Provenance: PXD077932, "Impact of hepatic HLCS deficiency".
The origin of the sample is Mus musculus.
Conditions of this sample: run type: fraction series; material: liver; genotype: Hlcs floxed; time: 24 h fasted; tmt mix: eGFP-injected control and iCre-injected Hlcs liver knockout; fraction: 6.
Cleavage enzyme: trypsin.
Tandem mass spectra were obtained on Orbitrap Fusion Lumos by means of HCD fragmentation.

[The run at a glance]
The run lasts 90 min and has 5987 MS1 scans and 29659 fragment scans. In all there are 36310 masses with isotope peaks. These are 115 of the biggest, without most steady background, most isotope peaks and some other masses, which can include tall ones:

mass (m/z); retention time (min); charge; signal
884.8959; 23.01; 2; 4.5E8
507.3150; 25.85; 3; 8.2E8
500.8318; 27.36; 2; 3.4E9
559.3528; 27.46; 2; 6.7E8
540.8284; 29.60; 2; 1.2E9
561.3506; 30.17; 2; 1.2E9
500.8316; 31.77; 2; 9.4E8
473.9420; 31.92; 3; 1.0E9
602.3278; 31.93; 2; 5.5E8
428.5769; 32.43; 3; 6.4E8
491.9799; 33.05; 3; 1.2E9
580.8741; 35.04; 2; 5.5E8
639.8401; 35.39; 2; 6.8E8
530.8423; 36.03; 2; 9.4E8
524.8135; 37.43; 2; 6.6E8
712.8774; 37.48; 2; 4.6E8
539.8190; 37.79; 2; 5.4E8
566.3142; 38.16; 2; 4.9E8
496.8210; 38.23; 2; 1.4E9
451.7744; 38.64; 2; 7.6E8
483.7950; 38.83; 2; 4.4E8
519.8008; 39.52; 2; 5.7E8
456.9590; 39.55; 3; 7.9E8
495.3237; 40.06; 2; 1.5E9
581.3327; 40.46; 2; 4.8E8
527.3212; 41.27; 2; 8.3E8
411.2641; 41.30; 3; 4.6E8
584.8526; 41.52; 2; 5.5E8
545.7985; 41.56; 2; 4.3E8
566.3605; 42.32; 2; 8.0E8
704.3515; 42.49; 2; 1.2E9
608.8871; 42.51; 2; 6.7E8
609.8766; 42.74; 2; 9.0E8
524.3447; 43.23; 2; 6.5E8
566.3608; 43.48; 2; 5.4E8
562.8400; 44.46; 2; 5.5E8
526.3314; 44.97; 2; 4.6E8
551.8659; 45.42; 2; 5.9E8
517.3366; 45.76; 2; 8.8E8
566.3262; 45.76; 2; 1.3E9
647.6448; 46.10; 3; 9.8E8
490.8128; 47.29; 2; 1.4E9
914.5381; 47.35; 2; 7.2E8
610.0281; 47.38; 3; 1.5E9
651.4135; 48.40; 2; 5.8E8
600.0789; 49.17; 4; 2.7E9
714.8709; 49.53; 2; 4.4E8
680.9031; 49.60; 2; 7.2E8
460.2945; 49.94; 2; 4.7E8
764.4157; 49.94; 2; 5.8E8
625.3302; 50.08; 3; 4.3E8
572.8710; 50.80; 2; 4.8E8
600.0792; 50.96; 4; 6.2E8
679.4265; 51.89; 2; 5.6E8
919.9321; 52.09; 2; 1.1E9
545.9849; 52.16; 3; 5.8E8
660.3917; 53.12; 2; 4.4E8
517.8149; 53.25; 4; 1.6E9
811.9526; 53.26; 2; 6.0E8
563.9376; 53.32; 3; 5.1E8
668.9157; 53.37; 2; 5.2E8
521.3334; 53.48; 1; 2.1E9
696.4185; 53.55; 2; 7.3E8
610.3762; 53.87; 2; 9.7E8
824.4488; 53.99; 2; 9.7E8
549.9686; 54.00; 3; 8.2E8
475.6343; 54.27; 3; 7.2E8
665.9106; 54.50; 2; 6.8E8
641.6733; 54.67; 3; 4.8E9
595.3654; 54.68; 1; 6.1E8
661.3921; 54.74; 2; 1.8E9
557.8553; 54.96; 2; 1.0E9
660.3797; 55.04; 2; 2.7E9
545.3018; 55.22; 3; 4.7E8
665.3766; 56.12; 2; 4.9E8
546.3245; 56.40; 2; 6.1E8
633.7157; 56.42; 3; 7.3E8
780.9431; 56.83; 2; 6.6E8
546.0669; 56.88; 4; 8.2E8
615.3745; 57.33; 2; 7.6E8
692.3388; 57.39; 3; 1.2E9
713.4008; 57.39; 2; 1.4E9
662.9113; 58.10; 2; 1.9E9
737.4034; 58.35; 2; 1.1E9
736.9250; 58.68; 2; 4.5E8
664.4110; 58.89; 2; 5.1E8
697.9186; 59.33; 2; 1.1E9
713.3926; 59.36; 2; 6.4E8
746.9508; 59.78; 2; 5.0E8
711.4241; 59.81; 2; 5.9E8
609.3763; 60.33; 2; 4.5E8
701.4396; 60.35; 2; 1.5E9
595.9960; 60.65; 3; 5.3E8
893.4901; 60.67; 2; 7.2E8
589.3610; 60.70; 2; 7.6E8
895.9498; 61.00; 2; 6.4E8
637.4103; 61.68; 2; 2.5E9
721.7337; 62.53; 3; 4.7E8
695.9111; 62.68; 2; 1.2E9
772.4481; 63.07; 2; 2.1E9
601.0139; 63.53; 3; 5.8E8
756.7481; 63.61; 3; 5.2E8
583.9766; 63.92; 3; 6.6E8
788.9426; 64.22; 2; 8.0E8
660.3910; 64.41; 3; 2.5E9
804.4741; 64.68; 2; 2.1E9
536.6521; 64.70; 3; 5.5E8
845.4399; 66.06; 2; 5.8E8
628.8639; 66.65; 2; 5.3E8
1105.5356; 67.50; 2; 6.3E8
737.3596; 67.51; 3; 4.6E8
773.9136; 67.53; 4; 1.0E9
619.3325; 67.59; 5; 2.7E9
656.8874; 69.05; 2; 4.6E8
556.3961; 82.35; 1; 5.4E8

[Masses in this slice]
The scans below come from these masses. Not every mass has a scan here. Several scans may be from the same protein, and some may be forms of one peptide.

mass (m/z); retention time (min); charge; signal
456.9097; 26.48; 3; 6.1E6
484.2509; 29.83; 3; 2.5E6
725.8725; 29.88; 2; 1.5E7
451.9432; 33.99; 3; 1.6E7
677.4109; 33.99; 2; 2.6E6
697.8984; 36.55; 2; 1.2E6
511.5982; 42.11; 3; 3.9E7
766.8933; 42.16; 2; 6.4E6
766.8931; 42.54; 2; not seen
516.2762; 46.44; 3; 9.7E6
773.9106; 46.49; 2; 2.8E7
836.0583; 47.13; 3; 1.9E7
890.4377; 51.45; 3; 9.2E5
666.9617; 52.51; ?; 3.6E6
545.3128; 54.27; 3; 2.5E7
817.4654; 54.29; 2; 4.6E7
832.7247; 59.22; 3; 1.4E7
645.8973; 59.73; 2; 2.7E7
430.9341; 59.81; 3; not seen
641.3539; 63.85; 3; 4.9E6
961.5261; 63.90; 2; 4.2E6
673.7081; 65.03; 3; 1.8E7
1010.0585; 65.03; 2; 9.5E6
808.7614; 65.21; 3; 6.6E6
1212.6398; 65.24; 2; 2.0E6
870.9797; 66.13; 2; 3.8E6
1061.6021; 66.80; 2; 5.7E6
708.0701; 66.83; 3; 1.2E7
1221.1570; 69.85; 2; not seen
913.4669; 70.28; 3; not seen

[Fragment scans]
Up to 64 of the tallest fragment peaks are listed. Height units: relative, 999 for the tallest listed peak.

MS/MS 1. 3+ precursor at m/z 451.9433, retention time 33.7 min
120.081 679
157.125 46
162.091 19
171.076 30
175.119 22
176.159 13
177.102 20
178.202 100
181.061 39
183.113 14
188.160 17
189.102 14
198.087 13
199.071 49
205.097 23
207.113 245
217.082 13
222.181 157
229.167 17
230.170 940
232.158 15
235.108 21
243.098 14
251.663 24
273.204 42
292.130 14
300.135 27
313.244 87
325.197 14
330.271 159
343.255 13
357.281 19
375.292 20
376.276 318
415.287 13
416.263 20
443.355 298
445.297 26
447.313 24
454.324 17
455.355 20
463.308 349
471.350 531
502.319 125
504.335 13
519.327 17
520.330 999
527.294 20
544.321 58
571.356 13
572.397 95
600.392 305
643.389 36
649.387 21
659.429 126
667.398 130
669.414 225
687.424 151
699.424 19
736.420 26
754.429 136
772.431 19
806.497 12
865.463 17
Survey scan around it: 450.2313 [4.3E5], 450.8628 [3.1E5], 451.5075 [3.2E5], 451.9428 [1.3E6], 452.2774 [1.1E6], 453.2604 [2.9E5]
Suggested sequence: K[+229.1629]IESFGSK[+229.1629] - 0.90
Peak identities: {"120.081": "immonium F", "177.102": "int(FG-CO)", "199.071": "int(ES-H2O)", "205.097": "int(FG)", "207.113": "int(SF-CO)", "217.082": "int(ES)", "230.170": "whole tag", "232.158": "y2++", "235.108": "int(SF)", "251.663": "y3-H2O++", "292.130": "int(SFG)", "325.197": "y4-H2O++", "330.271": "a1+", "376.276": "y1+", "443.355": "a2+", "445.297": "y2-H2O+", "454.324": "b2-NH3+", "463.308": "y2+", "471.350": "b2+", "502.319": "y3-H2O+", "520.330": "y3+", "572.397": "a3+", "600.392": "b3+", "649.387": "y4-H2O+", "659.429": "a4+", "667.398": "y4+", "669.414": "b4-H2O+", "687.424": "b4+", "736.420": "y5-H2O+", "754.429": "y5+", "865.463": "y6-H2O+"}

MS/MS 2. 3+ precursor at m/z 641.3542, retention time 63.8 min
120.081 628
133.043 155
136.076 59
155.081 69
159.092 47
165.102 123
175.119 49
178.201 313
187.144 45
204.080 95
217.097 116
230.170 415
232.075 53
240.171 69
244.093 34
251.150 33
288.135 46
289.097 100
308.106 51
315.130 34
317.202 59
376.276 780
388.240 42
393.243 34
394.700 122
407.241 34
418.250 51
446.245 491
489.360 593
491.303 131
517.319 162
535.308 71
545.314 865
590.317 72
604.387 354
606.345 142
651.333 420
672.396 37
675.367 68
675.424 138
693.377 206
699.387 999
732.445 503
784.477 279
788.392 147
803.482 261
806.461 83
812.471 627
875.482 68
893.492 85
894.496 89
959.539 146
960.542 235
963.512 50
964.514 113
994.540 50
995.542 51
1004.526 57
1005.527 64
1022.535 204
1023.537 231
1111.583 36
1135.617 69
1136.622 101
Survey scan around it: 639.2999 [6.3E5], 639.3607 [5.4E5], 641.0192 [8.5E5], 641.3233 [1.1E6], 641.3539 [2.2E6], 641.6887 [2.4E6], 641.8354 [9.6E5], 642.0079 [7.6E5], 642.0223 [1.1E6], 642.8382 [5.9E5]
Suggested sequence: [+229.1629]-SEVPGIFC[+57.0215]AGADLK[+229.1629] - 0.99
Peak identities: {"120.081": "immonium F", "133.043": "immonium C(cam)", "155.081": "int(PG)", "204.080": "int(C[+57.0215]A-CO)", "230.170": "whole tag", "232.075": "int(C[+57.0215]A)", "244.093": "int(GAD)", "289.097": "int(C[+57.0215]AG)", "308.106": "int(FC[+57.0215])", "315.130": "int(AGAD)", "317.202": "b1+", "376.276": "y1+", "393.243": "y6-H2O++", "418.250": "a2+", "446.245": "b2+", "489.360": "y2+", "517.319": "a3+", "545.314": "b3+", "604.387": "y3+", "675.424": "y4+", "699.387": "b5+", "732.445": "y5+", "784.477": "a6+", "803.482": "y6+", "812.471": "b6+", "959.539": "b7+", "963.512": "y7+"}
Likely also present: [+229.1629]-GTFASLSELHC[+57.0215]DK[+229.1629], charge 3, m/z 641.67; its peaks: b2+ 388.240, y2+ 491.303, b3+ 535.308, b4+ 606.345, y3+ 651.333, b5+ 693.377, y4+ 788.392, b6+ 806.461, b7+ 893.492, b8+ 1022.535, b9+ 1135.617

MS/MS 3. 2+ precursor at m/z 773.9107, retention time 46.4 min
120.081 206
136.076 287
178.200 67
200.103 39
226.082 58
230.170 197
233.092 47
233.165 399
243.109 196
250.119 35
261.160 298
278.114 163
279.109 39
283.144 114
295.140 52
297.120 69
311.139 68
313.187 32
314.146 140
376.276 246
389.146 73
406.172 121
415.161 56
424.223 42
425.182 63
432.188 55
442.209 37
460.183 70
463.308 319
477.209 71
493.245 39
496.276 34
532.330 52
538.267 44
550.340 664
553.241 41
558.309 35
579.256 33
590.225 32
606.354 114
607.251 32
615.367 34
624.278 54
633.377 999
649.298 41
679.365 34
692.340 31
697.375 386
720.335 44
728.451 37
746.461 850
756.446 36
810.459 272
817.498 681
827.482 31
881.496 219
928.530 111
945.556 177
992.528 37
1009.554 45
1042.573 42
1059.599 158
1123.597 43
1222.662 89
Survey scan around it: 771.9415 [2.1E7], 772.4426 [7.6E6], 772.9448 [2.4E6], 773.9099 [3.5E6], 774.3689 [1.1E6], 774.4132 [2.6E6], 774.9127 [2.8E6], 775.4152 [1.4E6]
Suggested sequence: IFYNQAIM[+15.9949]SSK[+229.1629] - 0.99
Peak identities: {"120.081": "immonium F", "136.076": "immonium Y", "200.103": "int(QA)", "230.170": "whole tag", "233.165": "a2+", "243.109": "int(NQ)", "250.119": "int(YN-CO)", "261.160": "b2+", "278.114": "int(YN)", "283.144": "int(FY-CO)", "311.139": "int(FY)", "313.187": "int(QAI)", "314.146": "int(NQA)", "376.276": "y1+", "406.172": "int(YNQ)", "424.223": "b3+", "425.182": "int(FYN)", "463.308": "y2+", "477.209": "int(YNQA)", "496.276": "y7-H2O++", "532.330": "y3-H2O+", "538.267": "b4+", "550.340": "y3+", "553.241": "int(FYNQ)", "633.377": "y4-CH4SO+", "649.298": "b5-NH3+", "679.365": "y4-H2O+", "697.375": "y4+", "720.335": "b6-NH3+", "746.461": "y5-CH4SO+", "810.459": "y5+", "817.498": "y6-CH4SO+", "881.496": "y6+", "945.556": "y7-CH4SO+", "992.528": "y7-NH3+", "1009.554": "y7+", "1059.599": "y8-CH4SO+", "1123.597": "y8+", "1222.662": "y9-CH4SO+"}

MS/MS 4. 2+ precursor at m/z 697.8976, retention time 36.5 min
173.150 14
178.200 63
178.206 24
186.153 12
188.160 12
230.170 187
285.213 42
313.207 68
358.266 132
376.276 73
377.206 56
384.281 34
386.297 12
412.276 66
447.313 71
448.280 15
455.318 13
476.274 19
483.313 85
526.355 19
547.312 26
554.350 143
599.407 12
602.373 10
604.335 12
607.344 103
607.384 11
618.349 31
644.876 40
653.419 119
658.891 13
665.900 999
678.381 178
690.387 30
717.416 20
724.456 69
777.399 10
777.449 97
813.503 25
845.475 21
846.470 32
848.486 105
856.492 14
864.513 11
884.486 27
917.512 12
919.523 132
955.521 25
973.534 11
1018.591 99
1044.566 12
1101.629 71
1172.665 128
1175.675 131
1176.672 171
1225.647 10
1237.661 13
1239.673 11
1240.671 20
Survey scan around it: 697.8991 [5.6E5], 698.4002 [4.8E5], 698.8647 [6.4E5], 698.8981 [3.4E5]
Suggested sequence: [+229.1629]-M[+15.9949]VAAVAC[+57.0215]AK[+229.1629] - 0.99
Peak identities: {"230.170": "whole tag", "358.266": "y1-H2O+", "376.276": "y1+", "377.206": "b1+", "412.276": "b2-CH4SO+", "447.313": "y2+", "448.280": "a2+", "476.274": "b2+", "483.313": "b3-CH4SO+", "547.312": "b3+", "554.350": "b4-CH4SO+", "607.344": "y3+", "618.349": "b4+", "653.419": "b5-CH4SO+", "665.900": "precursor-CH4SO++", "678.381": "y4+", "717.416": "b5+", "724.456": "b6-CH4SO+", "777.449": "y5+", "848.486": "y6+", "884.486": "b7-CH4SO+", "919.523": "y7+", "955.521": "b8-CH4SO+", "1018.591": "y8+"}

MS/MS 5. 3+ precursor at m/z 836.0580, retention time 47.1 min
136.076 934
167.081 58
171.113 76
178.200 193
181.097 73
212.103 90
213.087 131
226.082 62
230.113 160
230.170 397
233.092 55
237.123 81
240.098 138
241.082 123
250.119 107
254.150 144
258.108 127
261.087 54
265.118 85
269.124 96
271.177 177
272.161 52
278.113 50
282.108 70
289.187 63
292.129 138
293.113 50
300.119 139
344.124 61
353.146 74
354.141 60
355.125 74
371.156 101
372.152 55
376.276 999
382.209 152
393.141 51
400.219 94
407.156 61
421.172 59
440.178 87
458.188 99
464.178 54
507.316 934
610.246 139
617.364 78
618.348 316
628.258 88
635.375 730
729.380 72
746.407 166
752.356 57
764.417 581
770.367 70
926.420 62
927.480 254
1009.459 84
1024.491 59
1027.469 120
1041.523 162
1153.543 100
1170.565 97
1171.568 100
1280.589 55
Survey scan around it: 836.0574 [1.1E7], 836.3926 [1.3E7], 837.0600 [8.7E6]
Suggested sequence: LGTQPDSASSTYQENYEQMK[+229.1629] - 0.99
Peak identities: {"136.076": "immonium Y", "171.113": "b2+", "212.103": "int(TQ-H2O)", "213.087": "int(PD)", "230.113": "int(TQ)", "230.170": "whole tag", "237.123": "int(TY-CO)", "240.098": "int(QE-H2O)", "250.119": "int(NY-CO)", "254.150": "b3-H2O+", "258.108": "int(QE)", "265.118": "int(TY)", "272.161": "b3+", "278.113": "int(NY)", "282.108": "int(PDS-H2O)", "292.129": "int(YQ)", "293.113": "int(YE)", "300.119": "int(PDS)", "354.141": "int(QEN-H2O)", "371.156": "int(PDSA)", "372.152": "int(QEN)", "376.276": "y1+", "382.209": "b4-H2O+", "400.219": "b4+", "407.156": "int(ENY)", "421.172": "int(YQE)", "458.188": "int(PDSAS)", "507.316": "y2+", "617.364": "y3-H2O+", "618.348": "y3-NH3+", "635.375": "y3+", "746.407": "y4-H2O+", "752.356": "b8-H2O+", "764.417": "y4+", "770.367": "b8+", "926.420": "b10-H2O+", "927.480": "y5+", "1024.491": "y6-NH3+", "1027.469": "b11-H2O+", "1041.523": "y6+", "1153.543": "y7-NH3+", "1170.565": "y7+", "1171.568": "y7+ iso1"}

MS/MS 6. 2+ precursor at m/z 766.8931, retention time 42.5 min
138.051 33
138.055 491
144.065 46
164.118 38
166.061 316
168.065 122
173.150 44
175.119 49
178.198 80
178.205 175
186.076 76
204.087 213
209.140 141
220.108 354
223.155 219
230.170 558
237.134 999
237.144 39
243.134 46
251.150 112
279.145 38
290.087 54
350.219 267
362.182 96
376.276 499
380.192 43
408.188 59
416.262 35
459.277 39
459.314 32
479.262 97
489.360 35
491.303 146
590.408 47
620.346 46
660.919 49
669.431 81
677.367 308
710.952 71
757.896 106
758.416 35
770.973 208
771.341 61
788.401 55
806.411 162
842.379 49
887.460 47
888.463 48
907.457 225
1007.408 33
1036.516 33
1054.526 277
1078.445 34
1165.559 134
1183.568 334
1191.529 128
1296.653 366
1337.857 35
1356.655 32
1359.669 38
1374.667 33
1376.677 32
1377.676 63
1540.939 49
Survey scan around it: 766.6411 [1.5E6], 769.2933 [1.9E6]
Suggested sequence: VHIEFTEGEDK[+229.1629] - 0.99
Peak identities: {"209.140": "a2+", "223.155": "int(HI-CO)", "230.170": "whole tag", "237.134": "b2+", "243.134": "int(IE)", "251.150": "int(HI)", "350.219": "b3+", "362.182": "int(HIE-H2O)", "376.276": "y1+", "380.192": "int(HIE)", "479.262": "b4+", "491.303": "y2+", "620.346": "y3+", "677.367": "y4+", "757.896": "precursor-H2O++", "788.401": "y5-H2O+", "806.411": "y5+", "907.457": "y6+", "1036.516": "y7-H2O+", "1054.526": "y7+", "1165.559": "y8-H2O+", "1183.568": "y8+", "1296.653": "y9+"}

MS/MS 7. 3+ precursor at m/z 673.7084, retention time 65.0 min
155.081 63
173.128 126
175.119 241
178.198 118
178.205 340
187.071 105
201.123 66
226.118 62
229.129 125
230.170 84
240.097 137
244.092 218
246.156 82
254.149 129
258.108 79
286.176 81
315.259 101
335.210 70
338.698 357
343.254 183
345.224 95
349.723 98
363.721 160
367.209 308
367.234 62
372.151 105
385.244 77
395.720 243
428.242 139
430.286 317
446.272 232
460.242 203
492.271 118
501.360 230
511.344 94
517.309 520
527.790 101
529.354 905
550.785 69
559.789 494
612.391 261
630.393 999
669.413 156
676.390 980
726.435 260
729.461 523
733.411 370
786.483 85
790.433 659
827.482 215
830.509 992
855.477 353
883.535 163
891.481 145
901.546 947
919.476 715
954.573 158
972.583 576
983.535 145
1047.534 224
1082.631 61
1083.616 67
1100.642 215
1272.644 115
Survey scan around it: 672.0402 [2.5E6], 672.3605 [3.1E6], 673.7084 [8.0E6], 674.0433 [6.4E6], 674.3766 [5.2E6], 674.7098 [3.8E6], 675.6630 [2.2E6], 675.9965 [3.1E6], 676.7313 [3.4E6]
Suggested sequence: [+229.1629]-ISVM[+15.9949]GGEQAATVLATVAR - 0.99
Peak identities: {"173.128": "int(TV-CO)", "175.119": "y1+", "187.071": "int(GE)", "201.123": "int(TV)", "229.129": "y2-NH3+", "230.170": "whole tag", "240.097": "int(EQ-H2O)", "244.092": "int(GGE)", "246.156": "y2+", "258.108": "int(EQ)", "286.176": "int(LAT)", "315.259": "a1+", "343.254": "b1+", "345.224": "y3+", "372.151": "int(GGEQ)", "385.244": "int(ATVL)", "430.286": "b2+", "446.272": "y4+", "501.360": "a3+", "511.344": "b3-H2O+", "517.309": "y5+", "529.354": "b3+", "612.391": "b4-CH4SO+", "630.393": "y6+", "669.413": "b5-CH4SO+", "676.390": "b4+", "726.435": "b6-CH4SO+", "729.461": "y7+", "733.411": "b5+", "790.433": "b6+", "830.509": "y8+", "855.477": "b7-CH4SO+", "883.535": "y9-H2O+", "891.481": "a7+", "901.546": "y9+", "919.476": "b7+", "954.573": "y10-H2O+", "972.583": "y10+", "983.535": "b8-CH4SO+", "1047.534": "b8+", "1082.631": "y11-H2O+", "1083.616": "y11-NH3+", "1100.642": "y11+", "1272.644": "b11-H2O+"}

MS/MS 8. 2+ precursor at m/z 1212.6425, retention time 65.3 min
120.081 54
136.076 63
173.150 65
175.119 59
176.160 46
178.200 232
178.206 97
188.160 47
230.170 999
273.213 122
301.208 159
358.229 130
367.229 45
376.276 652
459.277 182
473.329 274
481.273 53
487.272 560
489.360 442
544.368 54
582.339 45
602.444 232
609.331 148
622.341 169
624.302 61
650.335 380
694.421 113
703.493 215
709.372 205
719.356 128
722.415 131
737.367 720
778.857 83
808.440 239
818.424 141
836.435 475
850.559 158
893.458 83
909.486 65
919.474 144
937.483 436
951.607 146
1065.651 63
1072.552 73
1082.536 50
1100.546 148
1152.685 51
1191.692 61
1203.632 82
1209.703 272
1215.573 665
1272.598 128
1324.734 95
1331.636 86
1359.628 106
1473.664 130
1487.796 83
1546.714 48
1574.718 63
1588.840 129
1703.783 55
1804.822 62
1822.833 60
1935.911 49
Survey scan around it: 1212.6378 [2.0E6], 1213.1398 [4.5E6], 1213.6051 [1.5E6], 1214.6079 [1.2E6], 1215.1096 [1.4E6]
Suggested sequence: [+229.1629]-AGEYSVTYDGSNTFTILK[+229.1629] - 0.99
Peak identities: {"120.081": "immonium F", "136.076": "immonium Y", "230.170": "whole tag", "273.213": "a1+", "301.208": "b1+", "358.229": "b2+", "376.276": "y1+", "459.277": "a3+", "487.272": "b3+", "489.360": "y2+", "602.444": "y3+", "622.341": "a4+", "650.335": "b4+", "703.493": "y4+", "709.372": "a5+", "719.356": "b5-H2O+", "737.367": "b5+", "808.440": "a6+", "818.424": "b6-H2O+", "836.435": "b6+", "850.559": "y5+", "909.486": "a7+", "919.474": "b7-H2O+", "937.483": "b7+", "951.607": "y6+", "1065.651": "y7+", "1072.552": "a8+", "1082.536": "b8-H2O+", "1100.546": "b8+", "1152.685": "y8+", "1191.692": "y9-H2O+", "1203.632": "precursor-H2O++", "1209.703": "y9+", "1215.573": "b9+", "1272.598": "b10+", "1324.734": "y10+", "1331.636": "a11+", "1359.628": "b11+", "1473.664": "b12+", "1487.796": "y11+", "1546.714": "a13+", "1574.718": "b13+", "1588.840": "y12+", "1703.783": "b14-H2O+", "1804.822": "b15-H2O+", "1822.833": "b15+", "1935.911": "b16+"}

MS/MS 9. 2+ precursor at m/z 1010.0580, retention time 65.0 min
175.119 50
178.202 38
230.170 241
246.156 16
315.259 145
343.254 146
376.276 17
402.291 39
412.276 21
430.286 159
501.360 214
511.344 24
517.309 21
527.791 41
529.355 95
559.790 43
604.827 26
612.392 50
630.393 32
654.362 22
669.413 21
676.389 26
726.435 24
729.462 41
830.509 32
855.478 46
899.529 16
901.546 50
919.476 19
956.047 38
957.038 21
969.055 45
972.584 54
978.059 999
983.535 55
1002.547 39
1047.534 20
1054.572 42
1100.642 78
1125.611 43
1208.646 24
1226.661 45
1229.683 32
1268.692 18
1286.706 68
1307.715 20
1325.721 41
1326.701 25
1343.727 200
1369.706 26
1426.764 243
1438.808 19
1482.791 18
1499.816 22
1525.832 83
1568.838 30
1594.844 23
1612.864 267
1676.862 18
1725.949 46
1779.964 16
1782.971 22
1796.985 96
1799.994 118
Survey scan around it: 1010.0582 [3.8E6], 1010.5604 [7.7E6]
Same neutral mass as scan 7, in a different charge state and at about the same time. Shared peaks include scan 7's y2+, y5+, y6+, y7+, y8+, y9+, y10+ and y11+.
Suggested sequence: [+229.1629]-ISVM[+15.9949]GGEQAATVLATVAR - 0.99
Peak identities: {"175.119": "y1+", "230.170": "whole tag", "246.156": "y2+", "315.259": "a1+", "343.254": "b1+", "402.291": "a2+", "412.276": "b2-H2O+", "430.286": "b2+", "501.360": "a3+", "511.344": "b3-H2O+", "517.309": "y5+", "529.355": "b3+", "612.392": "b4-CH4SO+", "630.393": "y6+", "669.413": "b5-CH4SO+", "676.389": "b4+", "726.435": "b6-CH4SO+", "729.462": "y7+", "830.509": "y8+", "855.478": "b7-CH4SO+", "901.546": "y9+", "919.476": "b7+", "972.584": "y10+", "978.059": "precursor-CH4SO++", "983.535": "b8-CH4SO+", "1047.534": "b8+", "1054.572": "b9-CH4SO+", "1100.642": "y11+", "1125.611": "b10-CH4SO+", "1226.661": "b11-CH4SO+", "1229.683": "y12+", "1268.692": "y13-H2O+", "1286.706": "y13+", "1325.721": "y14-H2O+", "1326.701": "y14-NH3+", "1343.727": "y14+", "1426.764": "y15-CH4SO+", "1438.808": "b13-CH4SO+", "1525.832": "y16-CH4SO+", "1612.864": "y17-CH4SO+", "1676.862": "y17+"}

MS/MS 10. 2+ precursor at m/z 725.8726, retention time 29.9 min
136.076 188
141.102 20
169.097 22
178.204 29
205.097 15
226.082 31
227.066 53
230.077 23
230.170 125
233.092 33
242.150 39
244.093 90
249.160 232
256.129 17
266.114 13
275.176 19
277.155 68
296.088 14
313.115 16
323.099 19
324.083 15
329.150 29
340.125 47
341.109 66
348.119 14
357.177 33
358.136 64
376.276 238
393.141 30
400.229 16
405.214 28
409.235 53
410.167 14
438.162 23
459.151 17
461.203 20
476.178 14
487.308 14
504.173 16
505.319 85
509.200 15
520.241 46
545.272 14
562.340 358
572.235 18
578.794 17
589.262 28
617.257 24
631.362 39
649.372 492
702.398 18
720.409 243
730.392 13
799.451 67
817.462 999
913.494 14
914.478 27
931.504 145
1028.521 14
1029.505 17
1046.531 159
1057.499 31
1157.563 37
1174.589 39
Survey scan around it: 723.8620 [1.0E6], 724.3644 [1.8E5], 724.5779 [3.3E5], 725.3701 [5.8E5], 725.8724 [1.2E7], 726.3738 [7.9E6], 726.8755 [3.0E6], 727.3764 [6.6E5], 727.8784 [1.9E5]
Suggested sequence: YLQDNPASGEK[+229.1629] - 0.99
Peak identities: {"136.076": "immonium Y", "141.102": "int(PA-CO)", "169.097": "int(PA)", "230.077": "int(DN)", "230.170": "whole tag", "242.150": "int(LQ)", "244.093": "int(QD)", "249.160": "a2+", "256.129": "int(PAS)", "277.155": "b2+", "357.177": "int(LQD)", "358.136": "int(QDN)", "376.276": "y1+", "400.229": "y6-H2O++", "405.214": "b3+", "409.235": "y6++", "487.308": "y2-H2O+", "505.319": "y2+", "520.241": "b4+", "562.340": "y3+", "578.794": "y9-H2O++", "617.257": "b5-NH3+", "631.362": "y4-H2O+", "649.372": "y4+", "702.398": "y5-H2O+", "720.409": "y5+", "799.451": "y6-H2O+", "817.462": "y6+", "913.494": "y7-H2O+", "914.478": "y7-NH3+", "931.504": "y7+", "1028.521": "y8-H2O+", "1029.505": "y8-NH3+", "1046.531": "y8+", "1157.563": "y9-NH3+", "1174.589": "y9+"}

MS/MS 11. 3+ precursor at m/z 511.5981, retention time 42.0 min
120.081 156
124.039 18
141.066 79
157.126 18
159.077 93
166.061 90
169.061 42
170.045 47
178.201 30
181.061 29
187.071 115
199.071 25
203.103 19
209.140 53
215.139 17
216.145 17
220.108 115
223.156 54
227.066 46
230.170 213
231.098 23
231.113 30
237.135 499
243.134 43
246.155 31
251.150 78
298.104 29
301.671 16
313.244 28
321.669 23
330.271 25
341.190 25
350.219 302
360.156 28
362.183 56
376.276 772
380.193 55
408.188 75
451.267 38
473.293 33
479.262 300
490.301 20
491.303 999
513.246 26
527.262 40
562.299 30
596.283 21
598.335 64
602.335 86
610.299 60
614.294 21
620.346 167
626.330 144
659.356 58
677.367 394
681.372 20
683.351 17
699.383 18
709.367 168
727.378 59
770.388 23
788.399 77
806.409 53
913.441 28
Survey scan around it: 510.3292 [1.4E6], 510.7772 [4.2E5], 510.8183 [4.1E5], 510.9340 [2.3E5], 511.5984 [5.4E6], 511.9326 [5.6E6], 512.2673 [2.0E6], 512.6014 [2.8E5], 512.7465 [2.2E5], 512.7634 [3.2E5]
The same neutral mass as scan 6, in a different charge state. The peaks in common include scan 6's b2+, b3+, b4+, y1+, y2+, y3+, y4+ and y5+.
Suggested sequence: VHIEFTEGEDK[+229.1629] - 0.99
Peak identities: {"120.081": "immonium F", "159.077": "int(EG-CO)", "169.061": "int(EG-H2O)", "187.071": "int(EG)", "203.103": "int(TE-CO)", "209.140": "a2+", "215.139": "int(IE-CO)", "223.156": "int(HI-CO)", "230.170": "whole tag", "231.098": "int(TE)", "237.135": "b2+", "243.134": "int(IE)", "246.155": "y2++", "251.150": "int(HI)", "301.671": "y3-H2O++", "350.219": "b3+", "362.183": "int(HIE-H2O)", "376.276": "y1+", "380.193": "int(HIE)", "451.267": "a4+", "473.293": "y2-H2O+", "479.262": "b4+", "491.303": "y2+", "527.262": "int(HIEF)", "598.335": "a5+", "602.335": "y3-H2O+", "620.346": "y3+", "626.330": "b5+", "659.356": "y4-H2O+", "677.367": "y4+", "699.383": "a6+", "709.367": "b6-H2O+", "727.378": "b6+", "788.399": "y5-H2O+", "806.409": "y5+", "913.441": "b8+"}

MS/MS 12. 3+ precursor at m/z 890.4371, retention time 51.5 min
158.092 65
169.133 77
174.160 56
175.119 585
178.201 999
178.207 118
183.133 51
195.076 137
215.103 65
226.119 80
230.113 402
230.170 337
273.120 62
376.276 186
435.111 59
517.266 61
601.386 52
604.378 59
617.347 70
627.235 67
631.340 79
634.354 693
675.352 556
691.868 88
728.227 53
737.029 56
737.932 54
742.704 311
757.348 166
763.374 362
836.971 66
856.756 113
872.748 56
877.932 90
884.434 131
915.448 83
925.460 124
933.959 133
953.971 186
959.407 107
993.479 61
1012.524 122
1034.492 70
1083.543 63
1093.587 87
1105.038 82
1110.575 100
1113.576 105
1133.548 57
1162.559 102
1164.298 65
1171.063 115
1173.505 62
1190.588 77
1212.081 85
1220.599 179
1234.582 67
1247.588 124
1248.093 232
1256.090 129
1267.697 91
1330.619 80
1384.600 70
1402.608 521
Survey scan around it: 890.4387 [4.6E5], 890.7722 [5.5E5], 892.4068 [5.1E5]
Suggested sequence: TQVDSDLRNEEDFK[+229.1629]PQTFDR - 0.90
Peak identities: {"158.092": "y1-NH3+", "175.119": "y1+", "215.103": "int(VD)", "226.119": "int(PQ)", "230.113": "b2+", "230.170": "whole tag", "273.120": "y2-NH3+", "634.354": "y8++", "691.868": "y9++", "763.374": "y6+", "856.756": "y19+++", "877.932": "y12++", "884.434": "precursor-H2O+++", "915.448": "b8+", "953.971": "b14++", "1012.524": "y14++", "1105.038": "y16-NH3++", "1162.559": "y17-NH3++", "1171.063": "y17++", "1190.588": "b18++", "1212.081": "y18-NH3++", "1220.599": "y18++", "1248.093": "b19++", "1267.697": "y8+", "1384.600": "b12-H2O+", "1402.608": "b12+"}

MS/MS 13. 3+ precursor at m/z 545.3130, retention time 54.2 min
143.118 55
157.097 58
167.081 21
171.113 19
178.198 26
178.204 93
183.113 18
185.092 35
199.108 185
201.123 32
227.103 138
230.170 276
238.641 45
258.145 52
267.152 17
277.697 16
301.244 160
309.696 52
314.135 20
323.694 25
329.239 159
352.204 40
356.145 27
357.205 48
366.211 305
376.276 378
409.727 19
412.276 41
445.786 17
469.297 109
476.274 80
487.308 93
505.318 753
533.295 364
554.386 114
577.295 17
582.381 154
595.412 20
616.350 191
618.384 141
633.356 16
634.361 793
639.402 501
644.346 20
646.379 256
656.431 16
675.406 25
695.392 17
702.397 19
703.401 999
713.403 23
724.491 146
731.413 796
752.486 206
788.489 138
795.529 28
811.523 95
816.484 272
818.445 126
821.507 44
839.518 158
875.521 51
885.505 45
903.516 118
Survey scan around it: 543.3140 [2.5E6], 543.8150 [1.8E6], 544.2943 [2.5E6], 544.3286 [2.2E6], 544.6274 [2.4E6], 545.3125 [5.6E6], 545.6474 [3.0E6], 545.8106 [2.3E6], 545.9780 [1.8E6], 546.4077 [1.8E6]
Suggested sequence: [+229.1629]-VM[+15.9949]GLGLSPEEK[+229.1629] - 0.99
Peak identities: {"143.118": "int(GL-CO)", "157.097": "int(SP-CO)", "167.081": "int(SP-H2O)", "171.113": "int(GL)", "183.113": "int(LS-H2O)", "185.092": "int(SP)", "199.108": "int(PE-CO)", "201.123": "int(LS)", "227.103": "int(PE)", "230.170": "whole tag", "258.145": "int(GLS)", "301.244": "a1+", "314.135": "int(SPE)", "329.239": "b1+", "356.145": "int(PEE)", "357.205": "y4-H2O++", "366.211": "y4++", "376.276": "y1+", "409.727": "y5++", "412.276": "b2-CH4SO+", "469.297": "b3-CH4SO+", "476.274": "b2+", "487.308": "y2-H2O+", "505.318": "y2+", "533.295": "b3+", "582.381": "b4-CH4SO+", "616.350": "y3-H2O+", "618.384": "a4+", "634.361": "y3+", "639.402": "b5-CH4SO+", "644.346": "y10-H2O++", "646.379": "b4+", "675.406": "a5+", "703.401": "b5+", "713.403": "y4-H2O+", "731.413": "y4+", "752.486": "b6-CH4SO+", "788.489": "a6+", "816.484": "b6+", "818.445": "y5+", "839.518": "b7-CH4SO+", "875.521": "a7+", "885.505": "b7-H2O+", "903.516": "b7+"}

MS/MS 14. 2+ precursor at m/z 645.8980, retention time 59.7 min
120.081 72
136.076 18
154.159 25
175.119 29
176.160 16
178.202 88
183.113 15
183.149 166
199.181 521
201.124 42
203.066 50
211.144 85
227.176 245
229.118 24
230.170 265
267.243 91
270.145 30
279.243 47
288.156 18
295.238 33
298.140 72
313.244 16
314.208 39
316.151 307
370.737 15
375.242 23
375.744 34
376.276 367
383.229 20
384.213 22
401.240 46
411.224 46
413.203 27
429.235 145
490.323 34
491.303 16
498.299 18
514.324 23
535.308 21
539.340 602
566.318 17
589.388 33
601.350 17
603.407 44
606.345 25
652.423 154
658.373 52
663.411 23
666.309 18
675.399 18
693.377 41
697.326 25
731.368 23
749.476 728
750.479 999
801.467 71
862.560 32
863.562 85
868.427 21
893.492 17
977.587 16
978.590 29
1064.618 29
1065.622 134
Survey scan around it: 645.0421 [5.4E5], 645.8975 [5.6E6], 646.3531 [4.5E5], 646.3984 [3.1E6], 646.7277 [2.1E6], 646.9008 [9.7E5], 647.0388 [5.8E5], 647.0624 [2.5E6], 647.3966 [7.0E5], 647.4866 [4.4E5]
Suggested sequence: LISDLPIYK[+229.1629] - 0.80; or LISDLPLYK[+229.1629] - 0.20
Peak identities under the best match: {"136.076": "immonium Y", "183.113": "int(IS-H2O)", "183.149": "int(LP-CO)", "199.181": "a2+", "201.124": "int(IS)", "203.066": "int(SD)", "211.144": "int(LP)", "227.176": "b2+", "229.118": "int(DL)", "230.170": "whole tag", "298.140": "int(ISD-H2O)", "314.208": "b3+", "316.151": "int(ISD)", "375.242": "y4++", "376.276": "y1+", "401.240": "a4+", "411.224": "b4-H2O+", "413.203": "int(SDLP)", "429.235": "b4+", "539.340": "y2+", "652.423": "y3+", "749.476": "y4+", "862.560": "y5+", "977.587": "y6+", "1064.618": "y7+"}

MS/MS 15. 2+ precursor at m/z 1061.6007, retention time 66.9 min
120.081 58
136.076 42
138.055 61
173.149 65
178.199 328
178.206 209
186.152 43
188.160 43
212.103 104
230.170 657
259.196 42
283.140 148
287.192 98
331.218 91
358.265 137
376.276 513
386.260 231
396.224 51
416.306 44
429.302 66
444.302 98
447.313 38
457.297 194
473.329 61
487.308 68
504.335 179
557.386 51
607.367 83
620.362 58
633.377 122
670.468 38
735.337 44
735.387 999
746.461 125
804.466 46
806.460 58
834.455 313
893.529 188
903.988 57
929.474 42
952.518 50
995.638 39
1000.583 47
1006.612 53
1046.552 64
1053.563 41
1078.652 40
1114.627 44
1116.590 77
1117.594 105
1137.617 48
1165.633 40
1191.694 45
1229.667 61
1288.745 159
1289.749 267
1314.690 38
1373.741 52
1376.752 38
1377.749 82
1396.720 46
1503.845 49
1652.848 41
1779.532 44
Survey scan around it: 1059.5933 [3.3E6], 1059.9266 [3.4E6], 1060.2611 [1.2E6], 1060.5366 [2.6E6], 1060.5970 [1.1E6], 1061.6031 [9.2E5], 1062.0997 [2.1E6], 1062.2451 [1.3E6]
Suggested sequence: [+229.1629]-GVAYDVPNAIFLEQK[+229.1629] - 0.99
Peak identities: {"120.081": "immonium F", "136.076": "immonium Y", "212.103": "int(PN)", "230.170": "whole tag", "259.196": "a1+", "283.140": "int(PNA)", "287.192": "b1+", "358.265": "a2+", "376.276": "y1+", "386.260": "b2+", "396.224": "int(PNAI)", "429.302": "a3+", "457.297": "b3+", "487.308": "y2-NH3+", "504.335": "y2+", "620.362": "b4+", "633.377": "y3+", "735.387": "b5+", "746.461": "y4+", "806.460": "a6+", "834.455": "b6+", "893.529": "y5+", "1006.612": "y6+", "1116.590": "b9+", "1117.594": "b9+ iso1", "1191.694": "y8+", "1229.667": "b10+", "1288.745": "y9+", "1376.752": "b11+"}

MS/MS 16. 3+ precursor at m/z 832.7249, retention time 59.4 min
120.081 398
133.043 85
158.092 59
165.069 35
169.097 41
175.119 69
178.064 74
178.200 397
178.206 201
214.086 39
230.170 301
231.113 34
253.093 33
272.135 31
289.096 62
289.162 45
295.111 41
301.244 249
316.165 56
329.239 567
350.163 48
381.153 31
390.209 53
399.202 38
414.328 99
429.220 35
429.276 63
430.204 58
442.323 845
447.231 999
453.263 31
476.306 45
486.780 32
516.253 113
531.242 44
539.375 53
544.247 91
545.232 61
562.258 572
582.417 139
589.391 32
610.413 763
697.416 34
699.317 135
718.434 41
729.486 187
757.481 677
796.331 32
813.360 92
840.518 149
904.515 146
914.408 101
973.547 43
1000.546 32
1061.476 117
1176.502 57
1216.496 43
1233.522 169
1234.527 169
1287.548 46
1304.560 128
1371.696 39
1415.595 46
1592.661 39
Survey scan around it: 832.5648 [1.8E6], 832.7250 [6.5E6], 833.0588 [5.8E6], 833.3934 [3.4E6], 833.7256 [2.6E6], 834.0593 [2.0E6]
Suggested sequence: [+229.1629]-VIPAFM[+15.9949]C[+57.0215]QAGDFTNHN[+0.9840]GTGGR - 0.99
Peak identities: {"120.081": "immonium F", "133.043": "immonium C(cam)", "158.092": "y1-NH3+", "169.097": "int(PA)", "175.119": "y1+", "230.170": "whole tag", "253.093": "int(HN[+0.9840])", "272.135": "y3-NH3+", "289.096": "int(C[+57.0215]Q)", "289.162": "y3+", "295.111": "int(FM[+15.9949])", "301.244": "a1+", "316.165": "int(PAF)", "329.239": "b1+", "350.163": "y7++", "390.209": "y4+", "414.328": "a2+", "429.220": "y5-H2O+", "430.204": "y5-NH3+", "442.323": "b2+", "447.231": "y5+", "531.242": "y10++", "539.375": "b3+", "544.247": "y6-H2O+", "545.232": "y6-NH3+", "562.258": "y6+", "582.417": "a4+", "610.413": "b4+", "699.317": "y7+", "729.486": "a5+", "757.481": "b5+", "796.331": "y8-NH3+", "813.360": "y8+", "840.518": "b6-CH4SO+", "904.515": "b6+", "914.408": "y9+", "1000.546": "b7-CH4SO+", "1061.476": "y10+", "1176.502": "y11+", "1216.496": "y12-NH3+", "1233.522": "y12+", "1234.527": "y12+ iso1", "1304.560": "y13+", "1371.696": "b11-CH4SO+", "1415.595": "y14-NH3+", "1592.661": "y15+"}

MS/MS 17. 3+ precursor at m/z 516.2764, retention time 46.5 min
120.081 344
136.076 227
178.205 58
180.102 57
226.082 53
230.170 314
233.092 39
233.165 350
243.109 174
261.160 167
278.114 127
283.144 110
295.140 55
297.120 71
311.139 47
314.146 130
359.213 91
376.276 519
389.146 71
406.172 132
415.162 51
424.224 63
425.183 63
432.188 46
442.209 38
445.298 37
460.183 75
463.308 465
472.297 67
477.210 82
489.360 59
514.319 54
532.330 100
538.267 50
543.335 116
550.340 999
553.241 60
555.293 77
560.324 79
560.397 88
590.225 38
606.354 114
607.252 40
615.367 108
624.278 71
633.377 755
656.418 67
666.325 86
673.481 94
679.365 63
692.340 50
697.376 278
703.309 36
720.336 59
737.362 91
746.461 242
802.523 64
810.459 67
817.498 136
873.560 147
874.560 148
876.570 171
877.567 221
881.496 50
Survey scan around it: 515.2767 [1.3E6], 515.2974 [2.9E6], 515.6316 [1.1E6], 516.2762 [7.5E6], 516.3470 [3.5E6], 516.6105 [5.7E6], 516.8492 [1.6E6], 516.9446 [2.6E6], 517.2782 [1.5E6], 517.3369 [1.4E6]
The same neutral mass as scan 3, in a different charge state and at about the same time. Recurring here: scan 3's b3+, b4+, y1+, y2+, y3+, y4+, y5+ and y6+.
Suggested sequence: IFYNQAIM[+15.9949]SSK[+229.1629] - 0.99
Peak identities: {"120.081": "immonium F", "136.076": "immonium Y", "230.170": "whole tag", "233.165": "a2+", "243.109": "int(NQ)", "261.160": "b2+", "278.114": "int(YN)", "283.144": "int(FY-CO)", "311.139": "int(FY)", "314.146": "int(NQA)", "376.276": "y1+", "406.172": "int(YNQ)", "424.224": "b3+", "425.183": "int(FYN)", "445.298": "y2-H2O+", "463.308": "y2+", "477.210": "int(YNQA)", "532.330": "y3-H2O+", "538.267": "b4+", "550.340": "y3+", "553.241": "int(FYNQ)", "633.377": "y4-CH4SO+", "666.325": "b5+", "679.365": "y4-H2O+", "697.376": "y4+", "720.336": "b6-NH3+", "737.362": "b6+", "746.461": "y5-CH4SO+", "810.459": "y5+", "817.498": "y6-CH4SO+", "881.496": "y6+"}

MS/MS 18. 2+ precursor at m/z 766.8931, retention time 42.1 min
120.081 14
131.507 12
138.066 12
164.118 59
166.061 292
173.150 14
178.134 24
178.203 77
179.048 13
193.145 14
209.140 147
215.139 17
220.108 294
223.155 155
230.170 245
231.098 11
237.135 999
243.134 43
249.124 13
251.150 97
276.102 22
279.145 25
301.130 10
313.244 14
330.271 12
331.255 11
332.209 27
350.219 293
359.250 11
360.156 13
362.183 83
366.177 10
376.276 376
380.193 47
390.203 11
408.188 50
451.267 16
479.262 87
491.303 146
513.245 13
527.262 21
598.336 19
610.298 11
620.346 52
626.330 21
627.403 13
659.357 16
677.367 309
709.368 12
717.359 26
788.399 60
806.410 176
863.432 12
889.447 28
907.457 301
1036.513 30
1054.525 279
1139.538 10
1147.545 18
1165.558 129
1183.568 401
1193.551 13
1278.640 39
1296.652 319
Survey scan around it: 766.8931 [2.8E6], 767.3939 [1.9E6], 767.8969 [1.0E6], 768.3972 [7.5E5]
The same precursor as scan 6 and at about the same time. Recurring here: that scan's y2+, y3+, y4+, y5+, y6+, y7+, y8+ and y9+.
Suggested sequence: VHIEFTEGEDK[+229.1629] - 0.99
Peak identities: {"120.081": "immonium F", "209.140": "a2+", "215.139": "int(IE-CO)", "223.155": "int(HI-CO)", "230.170": "whole tag", "231.098": "int(TE)", "237.135": "b2+", "243.134": "int(IE)", "249.124": "int(FT)", "251.150": "int(HI)", "332.209": "b3-H2O+", "350.219": "b3+", "359.250": "y1-NH3+", "362.183": "int(HIE-H2O)", "376.276": "y1+", "380.193": "int(HIE)", "390.203": "int(IEF)", "451.267": "a4+", "479.262": "b4+", "491.303": "y2+", "527.262": "int(HIEF)", "598.336": "a5+", "620.346": "y3+", "626.330": "b5+", "659.357": "y4-H2O+", "677.367": "y4+", "709.368": "b6-H2O+", "717.359": "y10++", "788.399": "y5-H2O+", "806.410": "y5+", "889.447": "y6-H2O+", "907.457": "y6+", "1036.513": "y7-H2O+", "1054.525": "y7+", "1165.558": "y8-H2O+", "1183.568": "y8+", "1278.640": "y9-H2O+", "1296.652": "y9+"}

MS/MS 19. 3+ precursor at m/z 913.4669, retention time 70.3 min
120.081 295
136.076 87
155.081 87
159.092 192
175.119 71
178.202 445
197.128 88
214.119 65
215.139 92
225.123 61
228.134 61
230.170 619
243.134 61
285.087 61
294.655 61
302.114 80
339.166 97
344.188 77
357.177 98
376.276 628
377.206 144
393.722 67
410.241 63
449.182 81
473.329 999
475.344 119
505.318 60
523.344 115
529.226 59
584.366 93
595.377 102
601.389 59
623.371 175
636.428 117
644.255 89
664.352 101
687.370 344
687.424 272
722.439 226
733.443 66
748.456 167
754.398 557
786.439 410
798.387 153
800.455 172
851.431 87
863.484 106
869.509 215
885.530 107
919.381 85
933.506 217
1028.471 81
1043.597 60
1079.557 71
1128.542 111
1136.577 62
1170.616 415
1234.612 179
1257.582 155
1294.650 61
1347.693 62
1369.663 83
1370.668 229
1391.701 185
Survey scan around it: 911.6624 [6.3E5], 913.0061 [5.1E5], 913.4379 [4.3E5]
Suggested sequence: [+229.1629]-M[+15.9949]PNVVFWDLPGTGSEDFQPK[+229.1629] - 0.99
Peak identities: {"120.081": "immonium F", "159.092": "immonium W", "230.170": "whole tag", "376.276": "y1+", "377.206": "b1+", "410.241": "int(PNVV)", "449.182": "int(FWD)", "473.329": "y2+", "529.226": "int(PGTGSE)", "584.366": "y3-NH3+", "601.389": "y3+", "623.371": "b4-CH4SO+", "687.370": "b4+", "722.439": "b5-CH4SO+", "748.456": "y4+", "786.439": "b5+", "863.484": "y5+", "869.509": "b6-CH4SO+", "933.506": "b6+", "1079.557": "y7+", "1136.577": "y8+", "1170.616": "b8-CH4SO+", "1234.612": "b8+", "1294.650": "y10+", "1347.693": "b9+", "1391.701": "y11+"}

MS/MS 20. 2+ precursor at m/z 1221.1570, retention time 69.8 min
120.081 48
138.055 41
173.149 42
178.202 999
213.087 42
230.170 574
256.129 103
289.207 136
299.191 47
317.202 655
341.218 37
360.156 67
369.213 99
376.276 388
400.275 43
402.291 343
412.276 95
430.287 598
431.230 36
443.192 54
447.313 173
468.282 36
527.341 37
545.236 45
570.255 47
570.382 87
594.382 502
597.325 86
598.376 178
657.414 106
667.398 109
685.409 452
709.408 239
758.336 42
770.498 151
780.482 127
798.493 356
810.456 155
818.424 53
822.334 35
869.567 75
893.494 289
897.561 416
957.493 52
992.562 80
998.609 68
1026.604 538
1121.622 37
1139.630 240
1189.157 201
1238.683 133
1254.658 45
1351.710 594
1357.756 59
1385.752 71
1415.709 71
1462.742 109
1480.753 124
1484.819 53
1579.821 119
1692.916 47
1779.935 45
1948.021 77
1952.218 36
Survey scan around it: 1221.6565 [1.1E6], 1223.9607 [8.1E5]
Suggested sequence: [+229.1629]-SLPASLVEPDFVM[+15.9949]TDFAK[+229.1629] - 0.99
Peak identities: {"120.081": "immonium F", "213.087": "int(PD)", "230.170": "whole tag", "256.129": "int(PAS)", "289.207": "a1+", "317.202": "b1+", "360.156": "int(PDF)", "369.213": "int(LPAS)", "376.276": "y1+", "402.291": "a2+", "412.276": "b2-H2O+", "430.287": "b2+", "447.313": "y2+", "468.282": "int(PASLV)", "527.341": "b3+", "570.382": "a4+", "594.382": "y3+", "597.325": "int(PASLVE)", "598.376": "b4+", "657.414": "a5+", "667.398": "b5-H2O+", "685.409": "b5+", "709.408": "y4+", "770.498": "a6+", "780.482": "b6-H2O+", "798.493": "b6+", "810.456": "y5+", "869.567": "a7+", "893.494": "y6-CH4SO+", "897.561": "b7+", "957.493": "y6+", "992.562": "y7-CH4SO+", "998.609": "a8+", "1026.604": "b8+", "1139.630": "y8-CH4SO+", "1189.157": "precursor-CH4SO++", "1238.683": "b10+", "1254.658": "y9-CH4SO+", "1351.710": "y10-CH4SO+", "1357.756": "a11+", "1385.752": "b11+", "1415.709": "y10+", "1480.753": "y11-CH4SO+", "1484.819": "b12+", "1579.821": "y12-CH4SO+", "1692.916": "y13-CH4SO+", "1779.935": "y14-CH4SO+", "1948.021": "y16-CH4SO+"}

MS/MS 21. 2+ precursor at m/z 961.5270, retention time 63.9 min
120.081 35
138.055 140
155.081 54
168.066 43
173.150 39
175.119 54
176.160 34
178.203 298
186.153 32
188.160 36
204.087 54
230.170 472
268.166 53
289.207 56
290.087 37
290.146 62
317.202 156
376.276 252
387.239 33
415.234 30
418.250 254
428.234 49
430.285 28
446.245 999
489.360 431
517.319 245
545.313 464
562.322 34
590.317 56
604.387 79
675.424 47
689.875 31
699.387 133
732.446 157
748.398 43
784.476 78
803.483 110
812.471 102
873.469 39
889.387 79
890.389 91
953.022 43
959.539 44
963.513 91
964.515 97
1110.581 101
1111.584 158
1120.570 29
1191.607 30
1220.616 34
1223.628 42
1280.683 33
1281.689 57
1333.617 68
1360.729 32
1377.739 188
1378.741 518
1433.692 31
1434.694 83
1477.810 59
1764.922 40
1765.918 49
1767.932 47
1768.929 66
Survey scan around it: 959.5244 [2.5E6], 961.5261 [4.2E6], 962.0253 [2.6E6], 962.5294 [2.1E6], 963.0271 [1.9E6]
Same neutral mass as scan 2, at another charge and at about the same time. Shared peaks include that scan's b7+, y1+, y2+, y3+, y4+, y5+, y6+ and y7+.
Suggested sequence: [+229.1629]-SEVPGIFC[+57.0215]AGADLK[+229.1629] - 0.99
Peak identities: {"120.081": "immonium F", "155.081": "int(PG)", "230.170": "whole tag", "268.166": "int(PGI)", "289.207": "a1+", "317.202": "b1+", "376.276": "y1+", "415.234": "int(PGIF)", "418.250": "a2+", "428.234": "b2-H2O+", "446.245": "b2+", "489.360": "y2+", "517.319": "a3+", "545.313": "b3+", "604.387": "y3+", "675.424": "y4+", "699.387": "b5+", "732.446": "y5+", "784.476": "a6+", "803.483": "y6+", "812.471": "b6+", "953.022": "precursor-NH3++", "959.539": "b7+", "963.513": "y7+", "964.515": "y7+ iso1", "1110.581": "y8+", "1280.683": "y10+", "1377.739": "y11+", "1433.692": "b12+"}

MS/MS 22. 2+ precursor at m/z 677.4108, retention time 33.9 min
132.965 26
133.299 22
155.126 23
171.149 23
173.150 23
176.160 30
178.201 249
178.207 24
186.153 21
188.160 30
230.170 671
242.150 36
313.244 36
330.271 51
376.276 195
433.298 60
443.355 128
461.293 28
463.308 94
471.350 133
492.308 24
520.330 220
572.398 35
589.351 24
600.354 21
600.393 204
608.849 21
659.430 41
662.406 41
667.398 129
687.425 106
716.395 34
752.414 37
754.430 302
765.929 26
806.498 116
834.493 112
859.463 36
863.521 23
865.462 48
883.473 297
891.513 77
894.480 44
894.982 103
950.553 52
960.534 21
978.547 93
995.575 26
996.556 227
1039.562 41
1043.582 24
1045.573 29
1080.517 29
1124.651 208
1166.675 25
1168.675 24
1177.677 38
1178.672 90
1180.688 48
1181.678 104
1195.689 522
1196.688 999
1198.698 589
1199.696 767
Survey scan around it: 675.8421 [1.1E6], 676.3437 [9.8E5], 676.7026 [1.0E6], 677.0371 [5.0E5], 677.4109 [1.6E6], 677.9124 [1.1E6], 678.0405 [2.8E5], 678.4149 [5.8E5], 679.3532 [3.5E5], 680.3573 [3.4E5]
The same neutral mass as scan 1, in a different charge state and at about the same time. Recurring here: that scan's b2+, b3+, b4+, y1+, y2+, y3+, y4+ and y5+.
Suggested sequence: K[+229.1629]IESFGSK[+229.1629] - 0.85; or [+229.1629]-KIESFGSK[+229.1629] - 0.10
Peak identities under the best match: {"230.170": "whole tag", "330.271": "a1+", "376.276": "y1+", "443.355": "a2+", "463.308": "y2+", "471.350": "b2+", "520.330": "y3+", "572.398": "a3+", "600.393": "b3+", "659.430": "a4+", "667.398": "y4+", "687.425": "b4+", "754.430": "y5+", "806.498": "a5+", "834.493": "b5+", "863.521": "a6+", "865.462": "y6-H2O+", "883.473": "y6+", "891.513": "b6+", "950.553": "a7+", "960.534": "b7-H2O+", "978.547": "b7+", "996.556": "y7+"}

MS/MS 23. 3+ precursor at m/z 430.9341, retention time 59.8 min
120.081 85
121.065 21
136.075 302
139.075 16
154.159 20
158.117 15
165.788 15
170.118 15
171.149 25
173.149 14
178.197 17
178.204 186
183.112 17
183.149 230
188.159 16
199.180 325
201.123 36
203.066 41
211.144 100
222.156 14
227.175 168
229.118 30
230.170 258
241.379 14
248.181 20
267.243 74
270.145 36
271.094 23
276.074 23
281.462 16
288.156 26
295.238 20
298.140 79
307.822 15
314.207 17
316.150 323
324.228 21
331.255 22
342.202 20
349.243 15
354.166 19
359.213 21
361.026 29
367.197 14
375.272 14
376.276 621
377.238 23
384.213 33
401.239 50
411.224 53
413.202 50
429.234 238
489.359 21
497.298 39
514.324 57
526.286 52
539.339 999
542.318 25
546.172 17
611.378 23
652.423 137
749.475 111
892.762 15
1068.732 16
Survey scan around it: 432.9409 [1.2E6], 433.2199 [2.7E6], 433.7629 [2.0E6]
Suggested sequence: LISDLPIYK[+229.1629] - 0.80; or LISDLPLYK[+229.1629] - 0.20
Peak identities under the best match: {"136.075": "immonium Y", "183.112": "int(IS-H2O)", "183.149": "int(LP-CO)", "199.180": "a2+", "201.123": "int(IS)", "203.066": "int(SD)", "211.144": "int(LP)", "227.175": "b2+", "229.118": "int(DL)", "230.170": "whole tag", "298.140": "int(ISD-H2O)", "314.207": "b3+", "316.150": "int(ISD)", "324.228": "int(LPI)", "376.276": "y1+", "401.239": "a4+", "411.224": "b4-H2O+", "413.202": "int(SDLP)", "429.234": "b4+", "514.324": "a5+", "539.339": "y2+", "542.318": "b5+", "652.423": "y3+", "749.475": "y4+"}

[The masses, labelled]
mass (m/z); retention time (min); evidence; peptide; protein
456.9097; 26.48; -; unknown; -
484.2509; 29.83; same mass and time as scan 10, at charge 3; YLQDNPASGEK[+229.1629]; Cyp51a1
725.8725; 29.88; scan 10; YLQDNPASGEK[+229.1629]; Cyp51a1
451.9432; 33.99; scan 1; K[+229.1629]IESFGSK[+229.1629]; Ppif
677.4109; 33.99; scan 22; K[+229.1629]IESFGSK[+229.1629] (site uncertain); Ppif
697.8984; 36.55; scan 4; [+229.1629]-M[+15.9949]VAAVAC[+57.0215]AK[+229.1629]; Mccc2
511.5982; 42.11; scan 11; VHIEFTEGEDK[+229.1629]; Hdlbp
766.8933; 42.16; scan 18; VHIEFTEGEDK[+229.1629]; Hdlbp
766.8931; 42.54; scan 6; VHIEFTEGEDK[+229.1629]; Hdlbp
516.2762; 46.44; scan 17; IFYNQAIM[+15.9949]SSK[+229.1629]; Mccc2
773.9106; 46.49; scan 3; IFYNQAIM[+15.9949]SSK[+229.1629]; Mccc2
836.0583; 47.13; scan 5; LGTQPDSASSTYQENYEQMK[+229.1629]; Mccc2
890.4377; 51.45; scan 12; TQVDSDLRNEEDFK[+229.1629]PQTFDR; a variant or close relative of Iigp1
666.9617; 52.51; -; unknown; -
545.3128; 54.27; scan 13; [+229.1629]-VM[+15.9949]GLGLSPEEK[+229.1629]; Aifm1
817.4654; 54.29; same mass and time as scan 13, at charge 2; [+229.1629]-VM[+15.9949]GLGLSPEEK[+229.1629]; Aifm1
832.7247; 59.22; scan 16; [+229.1629]-VIPAFM[+15.9949]C[+57.0215]QAGDFTNHN[+0.9840]GTGGR; Ppif
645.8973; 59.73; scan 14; LISDLPIYK[+229.1629] (I or L uncertain); Iigp1
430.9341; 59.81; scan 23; LISDLPIYK[+229.1629] (I or L uncertain); Iigp1
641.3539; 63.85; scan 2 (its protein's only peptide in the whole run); [+229.1629]-SEVPGIFC[+57.0215]AGADLK[+229.1629]; Auh (rests on one peptide)
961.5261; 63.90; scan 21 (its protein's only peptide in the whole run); [+229.1629]-SEVPGIFC[+57.0215]AGADLK[+229.1629]; Auh (rests on one peptide)
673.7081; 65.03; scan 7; [+229.1629]-ISVM[+15.9949]GGEQAATVLATVAR; Mccc2
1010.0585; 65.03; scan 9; [+229.1629]-ISVM[+15.9949]GGEQAATVLATVAR; Mccc2
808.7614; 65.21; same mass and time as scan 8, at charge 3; [+229.1629]-AGEYSVTYDGSNTFTILK[+229.1629]; Mup20
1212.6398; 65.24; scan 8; [+229.1629]-AGEYSVTYDGSNTFTILK[+229.1629]; Mup20
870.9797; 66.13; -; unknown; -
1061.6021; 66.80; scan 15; [+229.1629]-GVAYDVPNAIFLEQK[+229.1629]; Cyp51a1
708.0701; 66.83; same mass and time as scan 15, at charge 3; [+229.1629]-GVAYDVPNAIFLEQK[+229.1629]; Cyp51a1
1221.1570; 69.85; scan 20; [+229.1629]-SLPASLVEPDFVM[+15.9949]TDFAK[+229.1629]; Uba1
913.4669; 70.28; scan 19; [+229.1629]-M[+15.9949]PNVVFWDLPGTGSEDFQPK[+229.1629]; a variant or close relative of Iigp1

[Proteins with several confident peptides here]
- Scans 1, 16 and 22: 2 peptides of Peptidyl-prolyl cis-trans isomerase F, mitochondrial (Ppif, Q99KR7). These scans cover residues 97-117 and 182-189 of its 206 residues.
- Scans 3, 4, 5, 7, 9 and 17: 4 peptides of Methylcrotonoyl-CoA carboxylase beta chain, mitochondrial (Mccc2, Q3ULD5). These scans cover residues 31-50, 194-204, 425-433 and 470-487 of its 563 residues.
- Scans 10 and 15: 2 peptides of Lanosterol 14-alpha demethylase (Cyp51a1, Q8K0C4). These scans cover residues 142-156 and 426-436 of its 503 residues.
- Scans 12, 14, 19 and 23: 3 peptides of Interferon-inducible GTPase 1 (Iigp1, Q9QZ85) or of its close relatives.